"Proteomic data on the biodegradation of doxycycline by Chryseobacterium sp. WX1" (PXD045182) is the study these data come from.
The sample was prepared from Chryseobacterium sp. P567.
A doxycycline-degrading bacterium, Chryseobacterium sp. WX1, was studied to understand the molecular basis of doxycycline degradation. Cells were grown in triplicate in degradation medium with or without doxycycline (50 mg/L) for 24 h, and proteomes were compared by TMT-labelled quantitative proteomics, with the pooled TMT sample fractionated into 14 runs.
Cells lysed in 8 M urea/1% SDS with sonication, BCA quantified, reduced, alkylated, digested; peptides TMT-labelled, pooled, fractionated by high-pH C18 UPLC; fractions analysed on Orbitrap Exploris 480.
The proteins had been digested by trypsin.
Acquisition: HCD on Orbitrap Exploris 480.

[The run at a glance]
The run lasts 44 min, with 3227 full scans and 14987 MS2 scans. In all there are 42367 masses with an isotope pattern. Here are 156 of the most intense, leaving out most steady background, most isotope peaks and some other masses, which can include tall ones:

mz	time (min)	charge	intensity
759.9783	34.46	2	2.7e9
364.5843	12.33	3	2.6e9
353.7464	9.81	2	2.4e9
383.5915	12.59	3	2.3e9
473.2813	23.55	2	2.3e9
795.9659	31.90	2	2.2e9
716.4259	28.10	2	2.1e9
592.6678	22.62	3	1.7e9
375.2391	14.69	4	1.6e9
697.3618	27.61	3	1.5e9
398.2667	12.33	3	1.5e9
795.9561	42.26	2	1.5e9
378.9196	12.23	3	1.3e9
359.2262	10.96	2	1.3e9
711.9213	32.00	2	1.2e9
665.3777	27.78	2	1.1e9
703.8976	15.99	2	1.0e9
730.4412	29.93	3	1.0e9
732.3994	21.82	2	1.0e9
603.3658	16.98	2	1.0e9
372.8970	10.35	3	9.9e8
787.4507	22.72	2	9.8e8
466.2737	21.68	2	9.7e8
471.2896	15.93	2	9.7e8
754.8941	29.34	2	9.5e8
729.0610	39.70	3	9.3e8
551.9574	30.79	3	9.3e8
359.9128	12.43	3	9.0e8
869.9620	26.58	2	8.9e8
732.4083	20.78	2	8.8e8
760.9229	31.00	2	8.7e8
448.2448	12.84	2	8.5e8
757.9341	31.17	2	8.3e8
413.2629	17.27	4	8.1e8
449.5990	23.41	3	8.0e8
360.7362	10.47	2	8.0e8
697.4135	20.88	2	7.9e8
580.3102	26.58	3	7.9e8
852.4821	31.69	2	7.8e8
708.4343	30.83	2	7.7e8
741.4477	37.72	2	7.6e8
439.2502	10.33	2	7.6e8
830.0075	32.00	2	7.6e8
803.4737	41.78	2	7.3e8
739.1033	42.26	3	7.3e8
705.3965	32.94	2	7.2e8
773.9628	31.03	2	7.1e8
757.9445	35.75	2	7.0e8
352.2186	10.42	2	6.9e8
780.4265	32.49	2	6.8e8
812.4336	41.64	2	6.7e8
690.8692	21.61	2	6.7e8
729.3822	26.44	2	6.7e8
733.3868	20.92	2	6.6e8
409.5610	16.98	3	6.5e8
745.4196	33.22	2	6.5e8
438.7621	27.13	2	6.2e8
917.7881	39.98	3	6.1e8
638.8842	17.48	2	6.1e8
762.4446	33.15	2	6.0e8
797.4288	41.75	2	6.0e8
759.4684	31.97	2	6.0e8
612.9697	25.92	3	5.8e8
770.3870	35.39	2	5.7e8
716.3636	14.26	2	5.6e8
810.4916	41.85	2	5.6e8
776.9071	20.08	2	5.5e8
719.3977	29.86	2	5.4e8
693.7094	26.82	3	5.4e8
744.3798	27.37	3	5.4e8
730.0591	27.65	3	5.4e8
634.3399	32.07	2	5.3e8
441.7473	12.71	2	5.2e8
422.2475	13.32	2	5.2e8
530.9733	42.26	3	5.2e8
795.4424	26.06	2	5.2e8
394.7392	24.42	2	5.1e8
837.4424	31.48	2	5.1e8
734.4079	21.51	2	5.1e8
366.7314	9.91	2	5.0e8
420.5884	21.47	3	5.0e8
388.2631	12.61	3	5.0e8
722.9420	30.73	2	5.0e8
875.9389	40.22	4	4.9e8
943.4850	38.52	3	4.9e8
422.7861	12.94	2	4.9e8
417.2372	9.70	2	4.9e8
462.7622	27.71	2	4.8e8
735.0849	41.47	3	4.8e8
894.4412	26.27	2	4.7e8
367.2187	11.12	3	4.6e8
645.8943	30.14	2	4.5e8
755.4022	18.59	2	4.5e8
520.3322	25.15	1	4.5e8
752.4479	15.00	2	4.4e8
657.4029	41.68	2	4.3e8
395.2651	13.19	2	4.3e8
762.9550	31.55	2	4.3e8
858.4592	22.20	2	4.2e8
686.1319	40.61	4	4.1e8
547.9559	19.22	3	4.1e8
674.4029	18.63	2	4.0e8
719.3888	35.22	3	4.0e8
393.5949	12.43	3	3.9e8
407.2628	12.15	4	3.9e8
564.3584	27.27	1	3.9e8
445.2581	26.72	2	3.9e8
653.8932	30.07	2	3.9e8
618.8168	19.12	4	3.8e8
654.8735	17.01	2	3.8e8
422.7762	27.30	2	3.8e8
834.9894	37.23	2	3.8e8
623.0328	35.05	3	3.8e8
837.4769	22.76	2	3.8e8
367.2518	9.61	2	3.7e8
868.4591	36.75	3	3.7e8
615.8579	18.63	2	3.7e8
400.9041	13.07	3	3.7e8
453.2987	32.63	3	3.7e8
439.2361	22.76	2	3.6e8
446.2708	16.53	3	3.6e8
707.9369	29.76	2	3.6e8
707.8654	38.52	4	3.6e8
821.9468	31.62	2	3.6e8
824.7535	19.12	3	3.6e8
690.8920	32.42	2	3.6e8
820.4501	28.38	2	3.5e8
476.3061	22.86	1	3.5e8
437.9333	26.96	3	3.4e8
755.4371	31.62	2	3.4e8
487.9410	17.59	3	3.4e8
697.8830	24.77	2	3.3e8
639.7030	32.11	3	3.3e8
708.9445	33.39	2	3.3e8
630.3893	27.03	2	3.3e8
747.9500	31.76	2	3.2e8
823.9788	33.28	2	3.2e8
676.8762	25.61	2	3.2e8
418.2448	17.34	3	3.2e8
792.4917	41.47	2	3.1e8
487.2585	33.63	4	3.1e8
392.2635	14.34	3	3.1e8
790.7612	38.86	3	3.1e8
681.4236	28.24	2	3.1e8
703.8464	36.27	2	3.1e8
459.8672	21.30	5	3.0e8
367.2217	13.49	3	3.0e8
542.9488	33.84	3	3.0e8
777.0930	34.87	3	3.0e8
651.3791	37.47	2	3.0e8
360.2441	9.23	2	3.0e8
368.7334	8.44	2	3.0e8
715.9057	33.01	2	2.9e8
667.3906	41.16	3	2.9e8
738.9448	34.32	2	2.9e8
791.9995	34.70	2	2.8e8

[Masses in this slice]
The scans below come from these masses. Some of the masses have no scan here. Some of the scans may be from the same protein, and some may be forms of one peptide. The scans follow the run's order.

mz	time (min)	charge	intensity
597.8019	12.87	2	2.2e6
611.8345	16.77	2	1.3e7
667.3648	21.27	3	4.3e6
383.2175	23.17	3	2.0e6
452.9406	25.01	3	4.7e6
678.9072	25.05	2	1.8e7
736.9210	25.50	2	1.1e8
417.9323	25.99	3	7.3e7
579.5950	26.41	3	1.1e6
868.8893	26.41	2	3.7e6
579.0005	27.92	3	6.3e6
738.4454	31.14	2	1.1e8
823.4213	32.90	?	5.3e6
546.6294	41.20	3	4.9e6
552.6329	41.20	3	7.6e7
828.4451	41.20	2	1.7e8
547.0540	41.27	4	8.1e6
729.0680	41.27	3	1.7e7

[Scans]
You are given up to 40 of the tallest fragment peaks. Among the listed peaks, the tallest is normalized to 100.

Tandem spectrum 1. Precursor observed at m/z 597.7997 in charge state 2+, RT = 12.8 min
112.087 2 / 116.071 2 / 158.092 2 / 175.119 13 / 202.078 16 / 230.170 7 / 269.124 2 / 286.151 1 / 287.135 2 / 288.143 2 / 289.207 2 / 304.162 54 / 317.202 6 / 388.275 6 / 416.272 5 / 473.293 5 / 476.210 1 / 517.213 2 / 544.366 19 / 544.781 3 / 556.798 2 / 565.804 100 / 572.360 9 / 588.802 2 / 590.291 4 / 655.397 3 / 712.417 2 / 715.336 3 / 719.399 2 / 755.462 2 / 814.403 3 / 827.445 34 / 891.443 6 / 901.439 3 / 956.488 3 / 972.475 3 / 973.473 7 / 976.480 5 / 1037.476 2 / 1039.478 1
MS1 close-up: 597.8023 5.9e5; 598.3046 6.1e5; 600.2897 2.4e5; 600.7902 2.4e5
Best hit: (+229.16)-SVGVM(+15.99)GDER (fairly confident)
From: GMP synthase [glutamine-hydrolyzing] (guaA, A0A411DM04, Chryseobacterium indologenes)
Ions assigned:
- immonium R-NH3, 112.087
- y1-NH3, 158.092
- y1, 175.119
- tag ion, 230.170
- y2-H2O, 286.151
- y2-NH3, 287.135
- a1, 289.207
- y2, 304.162
- b1, 317.202
- a2, 388.275
- b2, 416.272
- b3, 473.293
- y4, 476.210
- a4, 544.366
- precursor-CH4SO++, 565.804
- b4, 572.360
- precursor-H2O++, 588.802
- b5-CH4SO, 655.397
- b6-CH4SO, 712.417
- y7-CH4SO, 715.336
- b5, 719.399
- y8-CH4SO, 814.403
- b7-CH4SO, 827.445
- b7, 891.443
- b8-CH4SO, 956.488

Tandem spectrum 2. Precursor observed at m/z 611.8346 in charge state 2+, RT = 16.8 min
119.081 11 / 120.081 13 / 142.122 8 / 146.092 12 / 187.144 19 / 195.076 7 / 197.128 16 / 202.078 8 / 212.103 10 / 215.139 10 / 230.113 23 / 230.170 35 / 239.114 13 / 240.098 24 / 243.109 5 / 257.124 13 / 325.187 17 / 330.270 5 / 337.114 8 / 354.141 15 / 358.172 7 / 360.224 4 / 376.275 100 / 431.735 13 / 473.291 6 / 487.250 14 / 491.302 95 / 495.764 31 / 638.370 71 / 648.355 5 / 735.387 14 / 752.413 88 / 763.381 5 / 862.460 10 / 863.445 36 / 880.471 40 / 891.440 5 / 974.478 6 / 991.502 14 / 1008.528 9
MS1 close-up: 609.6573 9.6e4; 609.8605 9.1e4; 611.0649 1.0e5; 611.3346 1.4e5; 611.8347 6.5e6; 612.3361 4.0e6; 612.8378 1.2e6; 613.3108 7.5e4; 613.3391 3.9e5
Best hit: ITQQNFDK(+229.16) (confident)
From: Malate synthase (aceB, A0A411DK20, Chryseobacterium indologenes)
Ions assigned:
- immonium F, 120.081
- a2, 187.144
- b2-H2O, 197.128
- internal TQ-H2O, 212.103
- b2, 215.139
- internal TQ, 230.113
- tag ion, 230.170
- internal QN, 243.109
- internal QQ, 257.124
- b3-H2O, 325.187
- internal TQQ, 358.172
- y1, 376.275
- y5-H2O++, 431.735
- y2-H2O, 473.291
- y2, 491.302
- y6-H2O++, 495.764
- y3, 638.370
- y4-NH3, 735.387
- y4, 752.413
- y5-H2O, 862.460
- y5-NH3, 863.445
- y5, 880.471
- y6-NH3, 991.502
- y6, 1008.528

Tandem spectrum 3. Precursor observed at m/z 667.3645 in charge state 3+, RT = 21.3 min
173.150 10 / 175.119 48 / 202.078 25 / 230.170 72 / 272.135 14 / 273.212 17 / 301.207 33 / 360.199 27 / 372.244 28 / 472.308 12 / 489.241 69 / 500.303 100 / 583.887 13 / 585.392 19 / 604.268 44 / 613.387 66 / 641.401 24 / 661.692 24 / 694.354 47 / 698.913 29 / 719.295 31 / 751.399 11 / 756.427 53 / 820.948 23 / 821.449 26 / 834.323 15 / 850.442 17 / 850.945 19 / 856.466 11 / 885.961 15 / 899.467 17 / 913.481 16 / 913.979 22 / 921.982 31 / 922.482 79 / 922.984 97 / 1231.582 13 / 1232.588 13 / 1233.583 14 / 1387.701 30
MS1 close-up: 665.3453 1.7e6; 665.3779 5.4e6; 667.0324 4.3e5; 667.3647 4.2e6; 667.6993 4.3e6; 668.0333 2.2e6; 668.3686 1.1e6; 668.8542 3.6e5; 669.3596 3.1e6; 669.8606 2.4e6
Best hit: (+229.16)-AAQIPVK(+229.16)DDDEANR (confident)
From: a variant or close relative of Malate synthase (aceB, A0A411DK20, Chryseobacterium indologenes)
Ions assigned:
- y1, 175.119
- tag ion, 230.170
- y2-NH3, 272.135
- a1, 273.212
- b1, 301.207
- y3, 360.199
- b2, 372.244
- a3, 472.308
- y4, 489.241
- b3, 500.303
- b7++, 583.887
- a4, 585.392
- y5, 604.268
- b4, 613.387
- b8++, 641.401
- precursor-NH3+++, 661.692
- y10++, 694.354
- b9++, 698.913
- y6, 719.295
- b10++, 756.427
- b11++, 820.948
- b11++ M+1, 821.449
- y7, 834.323
- y13++, 850.442
- y13++ M+1, 850.945
- b12++, 856.466
- internal PVK(+229.16)DDD, 899.467
- b13++, 913.481
- b13++ M+1, 913.979
- y10, 1387.701

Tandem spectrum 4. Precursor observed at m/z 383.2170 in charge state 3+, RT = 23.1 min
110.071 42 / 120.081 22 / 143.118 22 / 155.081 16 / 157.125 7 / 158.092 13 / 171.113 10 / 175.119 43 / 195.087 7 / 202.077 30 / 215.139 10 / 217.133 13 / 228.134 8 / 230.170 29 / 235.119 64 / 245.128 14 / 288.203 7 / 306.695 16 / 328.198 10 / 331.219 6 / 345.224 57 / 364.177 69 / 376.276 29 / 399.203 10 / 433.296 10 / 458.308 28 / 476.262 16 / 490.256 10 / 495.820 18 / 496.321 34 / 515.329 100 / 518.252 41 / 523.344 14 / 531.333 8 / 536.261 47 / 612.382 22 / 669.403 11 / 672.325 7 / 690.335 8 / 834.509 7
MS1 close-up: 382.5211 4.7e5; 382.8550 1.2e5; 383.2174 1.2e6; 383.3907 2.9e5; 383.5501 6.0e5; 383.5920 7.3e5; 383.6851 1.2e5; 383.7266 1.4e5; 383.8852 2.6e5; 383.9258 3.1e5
Best hit: HPFPGPGLGIR (confident)
From: GMP synthase [glutamine-hydrolyzing] (guaA, A0A411DM04, Chryseobacterium indologenes)
Ions assigned:
- immonium H, 110.071
- immonium F, 120.081
- internal GL-CO, 143.118
- internal PG, 155.081
- y1-NH3, 158.092
- internal GL, 171.113
- y1, 175.119
- internal PF-CO, 217.133
- internal GLG, 228.134
- b2, 235.119
- internal PF, 245.128
- y2, 288.203
- y6++, 306.695
- y3-NH3, 328.198
- y3, 345.224
- b3-H2O, 364.177
- internal PFPG, 399.203
- y4, 458.308
- y5, 515.329
- b5-H2O, 518.252
- b5, 536.261
- y6, 612.382
- y7, 669.403
- b7-H2O, 672.325
- b7, 690.335

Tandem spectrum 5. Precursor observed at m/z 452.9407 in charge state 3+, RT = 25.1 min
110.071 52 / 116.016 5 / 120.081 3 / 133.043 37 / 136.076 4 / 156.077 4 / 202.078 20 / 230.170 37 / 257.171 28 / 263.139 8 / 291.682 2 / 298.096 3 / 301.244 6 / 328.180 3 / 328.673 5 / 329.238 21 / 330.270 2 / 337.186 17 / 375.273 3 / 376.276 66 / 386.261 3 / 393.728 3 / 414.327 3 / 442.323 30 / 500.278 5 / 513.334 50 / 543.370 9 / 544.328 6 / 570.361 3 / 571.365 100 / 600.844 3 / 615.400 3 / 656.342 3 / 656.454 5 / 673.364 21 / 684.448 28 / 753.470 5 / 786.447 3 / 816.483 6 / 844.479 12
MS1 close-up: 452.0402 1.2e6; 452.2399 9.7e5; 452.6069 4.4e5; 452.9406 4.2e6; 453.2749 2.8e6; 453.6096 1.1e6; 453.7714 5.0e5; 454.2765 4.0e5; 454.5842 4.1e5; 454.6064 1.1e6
Best hit: (+229.16)-VIEIC(+57.02)HK(+229.16) (confident)
From: Malate synthase (aceB, A0A411DK20, Chryseobacterium indologenes)
Ions assigned:
- immonium H, 110.071
- immonium C(cam), 133.043
- tag ion, 230.170
- y2++, 257.171
- internal C(+57.02)H, 298.096
- a1, 301.244
- y3-NH3++, 328.673
- b1, 329.238
- y3++, 337.186
- y1, 376.276
- y4++, 393.728
- a2, 414.327
- b2, 442.323
- y2, 513.334
- a3, 543.370
- b3, 571.365
- y3-NH3, 656.342
- a4, 656.454
- y3, 673.364
- b4, 684.448
- y4, 786.447
- a5, 816.483
- b5, 844.479

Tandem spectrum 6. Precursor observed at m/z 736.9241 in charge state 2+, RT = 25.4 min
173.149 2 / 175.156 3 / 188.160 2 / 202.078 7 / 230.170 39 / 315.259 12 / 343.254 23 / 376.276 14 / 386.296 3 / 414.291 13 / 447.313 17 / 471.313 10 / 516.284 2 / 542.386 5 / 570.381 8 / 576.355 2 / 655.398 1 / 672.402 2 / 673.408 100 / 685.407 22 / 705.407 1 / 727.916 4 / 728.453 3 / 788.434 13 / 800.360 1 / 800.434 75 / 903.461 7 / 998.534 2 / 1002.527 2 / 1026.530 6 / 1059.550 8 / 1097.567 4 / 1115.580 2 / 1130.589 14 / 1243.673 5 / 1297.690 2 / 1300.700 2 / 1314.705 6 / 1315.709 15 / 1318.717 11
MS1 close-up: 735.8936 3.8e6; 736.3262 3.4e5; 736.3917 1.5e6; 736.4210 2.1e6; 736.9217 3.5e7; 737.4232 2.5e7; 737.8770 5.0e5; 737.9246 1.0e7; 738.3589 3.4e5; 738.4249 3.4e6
Best hit: (+229.16)-LAGVDDPEAK(+229.16) (confident)
From: GMP synthase [glutamine-hydrolyzing] (guaA, A0A411DM04, Chryseobacterium indologenes)
Ions assigned:
- tag ion, 230.170
- a1, 315.259
- b1, 343.254
- y1, 376.276
- a2, 386.296
- b2, 414.291
- y2, 447.313
- b3, 471.313
- a4, 542.386
- b4, 570.381
- y3, 576.355
- y4-H2O, 655.398
- y4, 673.408
- b5, 685.407
- precursor-H2O++, 727.916
- y5, 788.434
- b6, 800.434
- y6, 903.461
- a8, 998.534
- y7, 1002.527
- b8, 1026.530
- y8, 1059.550
- b9, 1097.567
- y9, 1130.589

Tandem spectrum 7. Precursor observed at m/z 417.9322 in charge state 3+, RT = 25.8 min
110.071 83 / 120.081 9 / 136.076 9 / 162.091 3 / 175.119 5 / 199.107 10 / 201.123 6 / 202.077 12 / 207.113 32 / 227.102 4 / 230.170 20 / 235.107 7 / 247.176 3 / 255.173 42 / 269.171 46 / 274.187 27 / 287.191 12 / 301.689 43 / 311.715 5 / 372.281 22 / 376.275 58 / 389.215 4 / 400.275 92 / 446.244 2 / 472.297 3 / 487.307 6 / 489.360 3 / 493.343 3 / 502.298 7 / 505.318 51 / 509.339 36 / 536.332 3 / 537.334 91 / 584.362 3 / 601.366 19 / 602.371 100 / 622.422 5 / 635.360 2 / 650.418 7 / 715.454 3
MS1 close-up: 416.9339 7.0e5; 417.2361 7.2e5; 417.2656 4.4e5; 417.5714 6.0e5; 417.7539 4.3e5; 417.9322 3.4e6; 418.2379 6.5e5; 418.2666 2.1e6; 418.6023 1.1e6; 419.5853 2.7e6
Best hit: (+229.16)-GLHLPEK(+229.16) (confident)
From: Malate synthase (aceB, A0A411DK20, Chryseobacterium indologenes)
Ions assigned:
- immonium H, 110.071
- internal PE-CO, 199.107
- internal PE, 227.102
- tag ion, 230.170
- b3++, 269.171
- b1, 287.191
- y3++, 301.689
- a2, 372.281
- y1, 376.275
- b2, 400.275
- y2-H2O, 487.307
- y2, 505.318
- a3, 509.339
- b3, 537.334
- y3-H2O, 584.362
- y3, 602.371
- a4, 622.422
- b4, 650.418
- y4, 715.454

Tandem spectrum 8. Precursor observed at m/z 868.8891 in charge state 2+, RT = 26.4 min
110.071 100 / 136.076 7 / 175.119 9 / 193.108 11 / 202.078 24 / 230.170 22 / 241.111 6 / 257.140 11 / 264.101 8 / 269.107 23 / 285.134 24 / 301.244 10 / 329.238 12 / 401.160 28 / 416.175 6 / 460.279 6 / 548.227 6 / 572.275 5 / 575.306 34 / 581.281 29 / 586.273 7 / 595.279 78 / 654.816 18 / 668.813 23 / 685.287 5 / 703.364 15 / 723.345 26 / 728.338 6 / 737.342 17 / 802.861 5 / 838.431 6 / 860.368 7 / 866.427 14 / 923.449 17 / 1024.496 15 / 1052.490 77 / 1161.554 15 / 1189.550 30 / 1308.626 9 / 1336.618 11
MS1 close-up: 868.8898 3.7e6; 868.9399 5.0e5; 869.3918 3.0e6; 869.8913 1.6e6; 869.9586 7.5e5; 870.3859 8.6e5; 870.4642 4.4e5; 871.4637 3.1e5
Best hit: (+229.16)-VMDQYGEHFHMN (confident)
From: GMP synthase [glutamine-hydrolyzing] (guaA, A0A411DM04, Chryseobacterium indologenes)
Ions assigned:
- immonium H, 110.071
- immonium Y, 136.076
- tag ion, 230.170
- internal HM-CO, 241.111
- internal HF-CO, 257.140
- y2, 264.101
- internal HM, 269.107
- internal HF, 285.134
- a1, 301.244
- b1, 329.238
- y3, 401.160
- internal FHM, 416.175
- b2, 460.279
- y4, 548.227
- b3, 575.306
- b8-H2O++, 586.273
- b8++, 595.279
- b9++, 668.813
- y5, 685.287
- b4, 703.364
- b10-H2O++, 728.338
- b10++, 737.342
- b11++, 802.861
- a5, 838.431
- precursor-NH3++, 860.368
- b5, 866.427
- b6, 923.449
- a7, 1024.496
- b7, 1052.490
- a8, 1161.554
- b8, 1189.550
- a9, 1308.626
- b9, 1336.618

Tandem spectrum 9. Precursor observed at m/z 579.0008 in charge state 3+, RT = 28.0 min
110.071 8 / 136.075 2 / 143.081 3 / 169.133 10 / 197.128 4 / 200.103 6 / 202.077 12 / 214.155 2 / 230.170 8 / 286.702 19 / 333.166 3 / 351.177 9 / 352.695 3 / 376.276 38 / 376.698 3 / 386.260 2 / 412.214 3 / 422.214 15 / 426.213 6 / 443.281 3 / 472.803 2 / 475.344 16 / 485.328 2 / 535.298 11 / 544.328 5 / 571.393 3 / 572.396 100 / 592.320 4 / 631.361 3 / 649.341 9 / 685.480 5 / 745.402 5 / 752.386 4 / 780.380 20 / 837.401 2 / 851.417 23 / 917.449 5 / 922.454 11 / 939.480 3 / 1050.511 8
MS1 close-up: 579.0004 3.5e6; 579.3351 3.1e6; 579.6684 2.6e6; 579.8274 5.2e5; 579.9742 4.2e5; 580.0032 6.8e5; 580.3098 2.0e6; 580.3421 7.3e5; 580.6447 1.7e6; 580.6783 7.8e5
Best hit: NVHAIGGMAAQIPVK(+229.16) (confident)
From: Malate synthase (aceB, A0A411DK20, Chryseobacterium indologenes)
Ions assigned:
- immonium H, 110.071
- internal AA, 143.081
- internal PV-CO, 169.133
- internal PV, 197.128
- internal AQ, 200.103
- tag ion, 230.170
- y3++, 286.702
- b3-H2O, 333.166
- b3, 351.177
- y1, 376.276
- b4, 422.214
- b9++, 426.213
- y2, 475.344
- b5, 535.298
- y3, 572.396
- b6, 592.320
- b7, 649.341
- y4, 685.480
- a8, 752.386
- b8, 780.380
- b9, 851.417
- b10, 922.454
- b11, 1050.511

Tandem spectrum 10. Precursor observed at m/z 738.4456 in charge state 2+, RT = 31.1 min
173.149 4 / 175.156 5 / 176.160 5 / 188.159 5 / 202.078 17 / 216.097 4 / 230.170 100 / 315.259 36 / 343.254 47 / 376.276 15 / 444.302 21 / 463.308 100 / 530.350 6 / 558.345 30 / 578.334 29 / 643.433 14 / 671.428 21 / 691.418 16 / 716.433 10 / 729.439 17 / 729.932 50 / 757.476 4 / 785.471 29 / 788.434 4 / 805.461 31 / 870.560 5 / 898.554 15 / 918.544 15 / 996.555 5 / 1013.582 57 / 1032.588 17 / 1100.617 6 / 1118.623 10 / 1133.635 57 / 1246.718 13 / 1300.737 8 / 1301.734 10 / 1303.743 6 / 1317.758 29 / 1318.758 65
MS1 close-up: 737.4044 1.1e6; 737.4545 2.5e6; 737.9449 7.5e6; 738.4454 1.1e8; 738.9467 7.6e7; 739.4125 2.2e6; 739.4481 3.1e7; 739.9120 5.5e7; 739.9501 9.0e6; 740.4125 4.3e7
Best hit: (+229.16)-ITNLNIDSK(+229.16) (confident)
From: DUF2807 domain-containing protein (EG352_04055, A0AAD0YWJ6, Chryseobacterium indologenes)
Ions assigned:
- internal TN, 216.097
- tag ion, 230.170
- a1, 315.259
- b1, 343.254
- y1, 376.276
- b2, 444.302
- y2, 463.308
- a3, 530.350
- b3, 558.345
- y3, 578.334
- a4, 643.433
- b4, 671.428
- y4, 691.418
- precursor-H2O++, 729.439
- precursor-NH3++, 729.932
- a5, 757.476
- b5, 785.471
- y5-NH3, 788.434
- y5, 805.461
- a6, 870.560
- b6, 898.554
- y6, 918.544
- b7-NH3, 996.555
- b7, 1013.582
- y7, 1032.588
- b8, 1100.617
- y8, 1133.635

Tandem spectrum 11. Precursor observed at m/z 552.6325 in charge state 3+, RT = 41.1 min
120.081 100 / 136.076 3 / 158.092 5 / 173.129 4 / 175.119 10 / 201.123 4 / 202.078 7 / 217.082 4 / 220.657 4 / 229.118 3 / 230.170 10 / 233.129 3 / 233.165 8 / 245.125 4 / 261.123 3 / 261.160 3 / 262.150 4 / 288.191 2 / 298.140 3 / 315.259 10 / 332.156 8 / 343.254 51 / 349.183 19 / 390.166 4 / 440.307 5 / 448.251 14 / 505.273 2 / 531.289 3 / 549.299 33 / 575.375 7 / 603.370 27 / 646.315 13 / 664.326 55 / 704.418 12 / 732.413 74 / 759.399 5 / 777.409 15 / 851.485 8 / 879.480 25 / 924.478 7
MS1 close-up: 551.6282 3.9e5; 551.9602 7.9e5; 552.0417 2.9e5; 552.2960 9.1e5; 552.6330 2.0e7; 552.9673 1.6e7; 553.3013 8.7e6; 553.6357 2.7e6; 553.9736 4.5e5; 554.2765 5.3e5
Best hit: (+229.16)-LPYEFLDTVSSR (confident)
From: GMP synthase [glutamine-hydrolyzing] (guaA, A0A411DM04, Chryseobacterium indologenes)
Ions assigned:
- immonium F, 120.081
- immonium Y, 136.076
- y1-NH3, 158.092
- internal TV-CO, 173.129
- y1, 175.119
- internal TV, 201.123
- internal DT, 217.082
- internal LD, 229.118
- tag ion, 230.170
- internal PY-CO, 233.129
- internal FL-CO, 233.165
- y2-NH3, 245.125
- internal PY, 261.123
- internal FL, 261.160
- y2, 262.150
- a1, 315.259
- y3-NH3, 332.156
- b1, 343.254
- y3, 349.183
- internal PYE, 390.166
- b2, 440.307
- y4, 448.251
- y5-H2O, 531.289
- y5, 549.299
- a3, 575.375
- b3, 603.370
- y6-H2O, 646.315
- y6, 664.326
- a4, 704.418
- b4, 732.413
- y7-H2O, 759.399
- y7, 777.409
- a5, 851.485
- b5, 879.480
- y8, 924.478

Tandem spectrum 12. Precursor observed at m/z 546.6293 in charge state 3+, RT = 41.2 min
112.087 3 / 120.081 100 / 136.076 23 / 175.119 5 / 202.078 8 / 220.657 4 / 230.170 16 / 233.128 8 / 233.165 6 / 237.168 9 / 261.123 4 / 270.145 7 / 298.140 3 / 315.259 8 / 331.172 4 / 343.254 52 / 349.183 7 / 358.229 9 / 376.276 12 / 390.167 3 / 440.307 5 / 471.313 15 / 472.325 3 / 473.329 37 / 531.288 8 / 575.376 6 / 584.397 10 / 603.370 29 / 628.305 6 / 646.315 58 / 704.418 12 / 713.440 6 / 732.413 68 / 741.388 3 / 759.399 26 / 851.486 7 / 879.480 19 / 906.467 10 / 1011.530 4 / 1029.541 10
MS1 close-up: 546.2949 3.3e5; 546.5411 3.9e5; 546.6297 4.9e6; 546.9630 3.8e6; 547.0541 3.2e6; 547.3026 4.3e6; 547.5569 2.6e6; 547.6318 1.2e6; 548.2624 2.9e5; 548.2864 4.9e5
Relative to scan 11, the neutral mass is about 18.01 Da lighter. Recurring here: that scan's b1, b2, b3, b4, b5, y1 and y3. Moved by the same mass: scan 11's y5 to 531.288, y6 to 646.315, y7 to 759.399, y8 to 906.467.
Best hit: (+229.16)-LPYEFLDT(-18.01)VSSR (leaning); else (+229.16)-LPYEFLDTVS(-18.01)SR (doubtful); else (+229.16)-LPYEFLDTVSS(-18.01)R (doubtful)
Too few site-determining ions to place the modification firmly.
From: GMP synthase [glutamine-hydrolyzing] (guaA, A0A411DM04, Chryseobacterium indologenes)
Ions assigned (top candidate):
- immonium R-NH3, 112.087
- immonium F, 120.081
- immonium Y, 136.076
- y1, 175.119
- tag ion, 230.170
- internal PY-CO, 233.128
- internal PY, 261.123
- internal T(-18.01)VS, 270.145
- internal DT(-18.01)V, 298.140
- a1, 315.259
- y3-H2O, 331.172
- b1, 343.254
- y3, 349.183
- internal PYE, 390.167
- b2, 440.307
- y5, 531.288
- a3, 575.376
- b3, 603.370
- y6-H2O, 628.305
- y6, 646.315
- a4, 704.418
- b4, 732.413
- y7-H2O, 741.388
- y7, 759.399
- a5, 851.486
- b5, 879.480
- y8, 906.467

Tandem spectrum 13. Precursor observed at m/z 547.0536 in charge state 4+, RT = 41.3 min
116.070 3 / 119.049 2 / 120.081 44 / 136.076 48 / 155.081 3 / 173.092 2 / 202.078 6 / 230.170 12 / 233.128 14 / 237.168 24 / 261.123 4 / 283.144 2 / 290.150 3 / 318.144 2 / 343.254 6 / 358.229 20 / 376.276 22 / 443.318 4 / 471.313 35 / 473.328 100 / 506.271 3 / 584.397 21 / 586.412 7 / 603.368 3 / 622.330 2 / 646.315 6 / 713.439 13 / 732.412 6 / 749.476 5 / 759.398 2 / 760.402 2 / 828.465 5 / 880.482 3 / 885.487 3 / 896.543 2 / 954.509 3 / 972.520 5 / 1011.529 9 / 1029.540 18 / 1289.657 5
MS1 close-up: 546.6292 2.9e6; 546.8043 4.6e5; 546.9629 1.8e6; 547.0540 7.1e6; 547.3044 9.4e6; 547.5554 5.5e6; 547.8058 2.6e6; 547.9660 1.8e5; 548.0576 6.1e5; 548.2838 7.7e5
Best hit: (+229.16)-QLLEN(+0.98)GSGPYFYLPK(+229.16) (confident)
From: Malate synthase (aceB, A0A411DK20, Chryseobacterium indologenes)
Ions assigned:
- immonium F, 120.081
- immonium Y, 136.076
- internal GP, 155.081
- tag ion, 230.170
- internal PY-CO, 233.128
- y2++, 237.168
- internal PY, 261.123
- internal GPY, 318.144
- b1, 358.229
- y1, 376.276
- a2, 443.318
- b2, 471.313
- y2, 473.328
- b3, 584.397
- y3, 586.412
- b4, 713.439
- y4, 749.476
- b5, 828.465
- b6, 885.487
- y5, 896.543
- b7-H2O, 954.509
- b7, 972.520
- b8-H2O, 1011.529
- b8, 1029.540
- b10, 1289.657

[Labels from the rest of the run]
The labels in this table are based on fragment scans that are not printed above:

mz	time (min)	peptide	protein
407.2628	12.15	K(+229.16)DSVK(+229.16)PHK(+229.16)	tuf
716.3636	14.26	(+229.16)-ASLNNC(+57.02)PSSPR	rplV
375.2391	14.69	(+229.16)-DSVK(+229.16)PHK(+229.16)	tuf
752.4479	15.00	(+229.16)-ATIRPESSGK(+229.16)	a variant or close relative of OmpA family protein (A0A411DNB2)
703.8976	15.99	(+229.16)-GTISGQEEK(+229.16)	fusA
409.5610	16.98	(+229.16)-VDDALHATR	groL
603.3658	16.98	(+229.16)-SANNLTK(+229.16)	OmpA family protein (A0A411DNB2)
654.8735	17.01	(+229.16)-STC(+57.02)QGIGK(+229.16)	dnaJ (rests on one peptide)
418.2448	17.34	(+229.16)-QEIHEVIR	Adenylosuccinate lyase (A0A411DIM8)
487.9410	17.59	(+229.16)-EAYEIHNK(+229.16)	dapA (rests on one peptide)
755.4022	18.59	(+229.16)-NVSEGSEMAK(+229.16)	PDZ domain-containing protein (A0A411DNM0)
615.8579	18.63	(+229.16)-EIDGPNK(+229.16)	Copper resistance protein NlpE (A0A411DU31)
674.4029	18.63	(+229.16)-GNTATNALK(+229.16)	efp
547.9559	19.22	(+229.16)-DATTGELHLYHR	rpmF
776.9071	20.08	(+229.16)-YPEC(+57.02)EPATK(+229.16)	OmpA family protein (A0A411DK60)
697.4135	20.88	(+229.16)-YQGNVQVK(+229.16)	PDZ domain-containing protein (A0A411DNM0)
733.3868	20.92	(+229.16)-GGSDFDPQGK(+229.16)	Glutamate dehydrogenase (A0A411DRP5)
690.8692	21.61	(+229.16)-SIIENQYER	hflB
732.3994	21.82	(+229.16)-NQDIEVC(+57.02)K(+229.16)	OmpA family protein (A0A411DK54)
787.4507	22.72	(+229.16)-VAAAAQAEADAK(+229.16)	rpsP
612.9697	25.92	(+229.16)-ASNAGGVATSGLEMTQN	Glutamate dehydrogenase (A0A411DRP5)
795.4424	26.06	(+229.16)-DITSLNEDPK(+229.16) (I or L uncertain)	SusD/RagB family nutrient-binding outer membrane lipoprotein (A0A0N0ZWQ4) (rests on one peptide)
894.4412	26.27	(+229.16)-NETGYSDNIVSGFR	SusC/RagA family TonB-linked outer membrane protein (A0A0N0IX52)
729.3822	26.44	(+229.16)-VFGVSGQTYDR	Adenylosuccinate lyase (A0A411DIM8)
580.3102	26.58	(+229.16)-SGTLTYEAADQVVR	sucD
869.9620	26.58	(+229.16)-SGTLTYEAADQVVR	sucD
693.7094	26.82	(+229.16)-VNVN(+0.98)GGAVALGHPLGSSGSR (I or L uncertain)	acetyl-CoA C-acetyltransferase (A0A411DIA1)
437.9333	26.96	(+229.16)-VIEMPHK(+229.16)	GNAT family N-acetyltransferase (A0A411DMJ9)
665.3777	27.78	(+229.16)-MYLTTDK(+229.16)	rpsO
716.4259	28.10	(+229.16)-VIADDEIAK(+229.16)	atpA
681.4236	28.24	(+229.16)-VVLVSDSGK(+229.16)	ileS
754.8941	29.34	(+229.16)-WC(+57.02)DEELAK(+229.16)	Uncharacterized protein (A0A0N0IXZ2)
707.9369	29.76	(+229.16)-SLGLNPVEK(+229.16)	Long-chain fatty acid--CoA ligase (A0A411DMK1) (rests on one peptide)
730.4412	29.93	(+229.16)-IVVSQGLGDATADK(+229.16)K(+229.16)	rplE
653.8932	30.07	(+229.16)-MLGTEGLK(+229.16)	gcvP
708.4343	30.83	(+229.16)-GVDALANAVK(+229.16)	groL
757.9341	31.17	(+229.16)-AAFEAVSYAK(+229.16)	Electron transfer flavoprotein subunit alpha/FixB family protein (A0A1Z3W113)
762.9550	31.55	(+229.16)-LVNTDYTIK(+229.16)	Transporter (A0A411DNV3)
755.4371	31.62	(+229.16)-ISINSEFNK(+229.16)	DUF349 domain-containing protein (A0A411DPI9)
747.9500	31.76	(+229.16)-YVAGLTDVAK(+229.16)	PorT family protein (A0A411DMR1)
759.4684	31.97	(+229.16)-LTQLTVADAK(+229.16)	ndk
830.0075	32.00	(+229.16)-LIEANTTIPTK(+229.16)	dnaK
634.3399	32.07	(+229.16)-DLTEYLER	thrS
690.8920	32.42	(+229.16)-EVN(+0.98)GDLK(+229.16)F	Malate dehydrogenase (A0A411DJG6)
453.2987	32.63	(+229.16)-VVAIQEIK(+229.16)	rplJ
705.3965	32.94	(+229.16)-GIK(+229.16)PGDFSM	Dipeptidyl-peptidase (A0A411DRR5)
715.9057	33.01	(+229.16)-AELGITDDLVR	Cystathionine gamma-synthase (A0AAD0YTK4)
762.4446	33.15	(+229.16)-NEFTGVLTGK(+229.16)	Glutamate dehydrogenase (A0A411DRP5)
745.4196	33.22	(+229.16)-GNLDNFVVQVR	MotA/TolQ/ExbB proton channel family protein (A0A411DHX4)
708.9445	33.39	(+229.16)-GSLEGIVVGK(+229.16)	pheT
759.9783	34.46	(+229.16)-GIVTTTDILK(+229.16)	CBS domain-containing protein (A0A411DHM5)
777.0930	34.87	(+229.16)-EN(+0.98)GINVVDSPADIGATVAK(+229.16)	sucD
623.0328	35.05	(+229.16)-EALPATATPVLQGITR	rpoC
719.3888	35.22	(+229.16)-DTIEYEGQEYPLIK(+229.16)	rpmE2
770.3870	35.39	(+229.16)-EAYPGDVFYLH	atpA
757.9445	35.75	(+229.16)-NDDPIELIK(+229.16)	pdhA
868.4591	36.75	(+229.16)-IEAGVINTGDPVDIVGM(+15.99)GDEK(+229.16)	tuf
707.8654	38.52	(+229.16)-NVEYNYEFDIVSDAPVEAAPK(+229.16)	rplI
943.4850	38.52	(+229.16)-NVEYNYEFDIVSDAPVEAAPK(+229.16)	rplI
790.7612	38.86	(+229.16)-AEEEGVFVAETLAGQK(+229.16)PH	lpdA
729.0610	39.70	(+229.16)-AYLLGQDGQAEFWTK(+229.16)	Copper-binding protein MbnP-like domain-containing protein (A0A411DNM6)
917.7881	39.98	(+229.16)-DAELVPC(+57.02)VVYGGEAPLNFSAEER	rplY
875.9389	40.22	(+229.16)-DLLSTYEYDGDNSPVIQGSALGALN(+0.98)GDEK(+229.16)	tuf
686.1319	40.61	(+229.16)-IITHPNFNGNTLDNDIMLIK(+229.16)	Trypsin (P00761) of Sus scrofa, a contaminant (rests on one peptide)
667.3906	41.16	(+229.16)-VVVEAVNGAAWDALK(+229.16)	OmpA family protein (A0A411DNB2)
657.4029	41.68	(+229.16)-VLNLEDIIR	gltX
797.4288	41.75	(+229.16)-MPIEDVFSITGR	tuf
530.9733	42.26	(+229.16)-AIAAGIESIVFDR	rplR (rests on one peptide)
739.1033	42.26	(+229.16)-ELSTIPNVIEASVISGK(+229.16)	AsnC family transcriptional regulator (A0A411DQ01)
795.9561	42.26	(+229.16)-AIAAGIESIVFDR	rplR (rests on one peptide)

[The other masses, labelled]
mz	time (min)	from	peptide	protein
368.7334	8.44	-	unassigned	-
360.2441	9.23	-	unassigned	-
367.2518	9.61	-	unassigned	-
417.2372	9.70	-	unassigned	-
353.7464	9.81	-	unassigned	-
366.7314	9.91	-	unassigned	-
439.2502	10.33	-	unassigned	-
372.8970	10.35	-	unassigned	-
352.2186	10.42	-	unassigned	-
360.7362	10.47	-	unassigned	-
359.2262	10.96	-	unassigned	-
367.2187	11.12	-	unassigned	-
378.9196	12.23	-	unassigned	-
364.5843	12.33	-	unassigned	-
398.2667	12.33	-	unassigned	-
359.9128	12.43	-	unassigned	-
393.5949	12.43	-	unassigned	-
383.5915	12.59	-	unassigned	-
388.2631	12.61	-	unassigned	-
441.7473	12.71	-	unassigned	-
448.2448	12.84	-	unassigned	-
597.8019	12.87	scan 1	(+229.16)-SVGVM(+15.99)GDER	guaA
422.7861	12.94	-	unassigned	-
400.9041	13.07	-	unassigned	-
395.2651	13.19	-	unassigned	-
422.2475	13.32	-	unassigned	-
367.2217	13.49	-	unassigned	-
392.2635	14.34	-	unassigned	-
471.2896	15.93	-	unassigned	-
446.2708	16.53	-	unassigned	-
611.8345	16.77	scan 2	ITQQNFDK(+229.16)	aceB
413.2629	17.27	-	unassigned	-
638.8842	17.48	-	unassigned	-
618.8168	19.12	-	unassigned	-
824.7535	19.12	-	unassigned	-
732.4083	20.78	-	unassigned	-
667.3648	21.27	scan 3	(+229.16)-AAQIPVK(+229.16)DDDEANR	a variant or close relative of aceB
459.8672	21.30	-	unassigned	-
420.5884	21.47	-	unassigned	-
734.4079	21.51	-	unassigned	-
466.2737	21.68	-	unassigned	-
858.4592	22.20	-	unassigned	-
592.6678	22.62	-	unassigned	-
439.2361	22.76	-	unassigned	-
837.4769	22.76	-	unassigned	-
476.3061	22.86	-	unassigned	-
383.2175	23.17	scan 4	HPFPGPGLGIR	guaA
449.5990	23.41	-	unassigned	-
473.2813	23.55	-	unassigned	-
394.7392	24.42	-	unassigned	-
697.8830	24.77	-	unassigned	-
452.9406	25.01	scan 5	(+229.16)-VIEIC(+57.02)HK(+229.16)	aceB
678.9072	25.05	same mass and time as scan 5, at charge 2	(+229.16)-VIEIC(+57.02)HK(+229.16)	aceB
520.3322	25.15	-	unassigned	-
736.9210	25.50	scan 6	(+229.16)-LAGVDDPEAK(+229.16)	guaA
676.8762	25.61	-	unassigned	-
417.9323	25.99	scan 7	(+229.16)-GLHLPEK(+229.16)	aceB
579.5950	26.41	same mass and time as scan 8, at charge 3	(+229.16)-VMDQYGEHFHMN	guaA
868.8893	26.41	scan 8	(+229.16)-VMDQYGEHFHMN	guaA
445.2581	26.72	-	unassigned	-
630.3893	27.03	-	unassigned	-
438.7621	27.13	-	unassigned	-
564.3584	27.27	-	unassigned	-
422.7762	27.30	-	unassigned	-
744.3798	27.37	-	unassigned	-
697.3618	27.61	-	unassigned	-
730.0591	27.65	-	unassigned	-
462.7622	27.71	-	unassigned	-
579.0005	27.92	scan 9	NVHAIGGMAAQIPVK(+229.16)	aceB
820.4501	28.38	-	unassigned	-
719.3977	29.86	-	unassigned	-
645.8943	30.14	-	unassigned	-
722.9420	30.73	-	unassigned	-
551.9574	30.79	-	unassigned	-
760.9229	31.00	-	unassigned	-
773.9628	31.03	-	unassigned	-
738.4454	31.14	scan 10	(+229.16)-ITNLNIDSK(+229.16)	DUF2807 domain-containing protein (A0AAD0YWJ6)
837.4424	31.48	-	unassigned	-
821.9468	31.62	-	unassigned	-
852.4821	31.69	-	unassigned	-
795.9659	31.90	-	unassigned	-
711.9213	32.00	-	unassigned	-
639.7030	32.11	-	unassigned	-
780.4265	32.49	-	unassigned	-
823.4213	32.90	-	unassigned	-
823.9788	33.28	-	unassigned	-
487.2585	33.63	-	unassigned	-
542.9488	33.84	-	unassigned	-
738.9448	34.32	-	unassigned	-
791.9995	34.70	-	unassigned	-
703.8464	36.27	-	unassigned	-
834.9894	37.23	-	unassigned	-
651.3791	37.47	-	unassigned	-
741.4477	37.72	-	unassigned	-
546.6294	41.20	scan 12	(+229.16)-LPYEFLDT(-18.01)VSSR (site uncertain)	guaA
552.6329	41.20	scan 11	(+229.16)-LPYEFLDTVSSR	guaA
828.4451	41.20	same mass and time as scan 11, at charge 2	(+229.16)-LPYEFLDTVSSR	guaA
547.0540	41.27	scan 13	(+229.16)-QLLEN(+0.98)GSGPYFYLPK(+229.16)	aceB
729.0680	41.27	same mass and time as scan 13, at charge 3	(+229.16)-QLLEN(+0.98)GSGPYFYLPK(+229.16)	aceB
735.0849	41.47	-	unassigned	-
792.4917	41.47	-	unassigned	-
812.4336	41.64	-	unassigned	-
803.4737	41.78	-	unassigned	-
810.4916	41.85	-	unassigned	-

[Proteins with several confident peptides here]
- Scans 1, 4, 6, 8, 11 and 12: 5 peptides of GMP synthase [glutamine-hydrolyzing] (guaA, A0A411DM04, Chryseobacterium indologenes). These scans cover residues 258-269, 283-292, 385-395, 440-448 and 472-483 of its 509 residues.
- Scans 2, 3, 5, 7, 9 and 13: 6 peptides of Malate synthase (aceB, A0A411DK20, Chryseobacterium indologenes) or of its close relatives.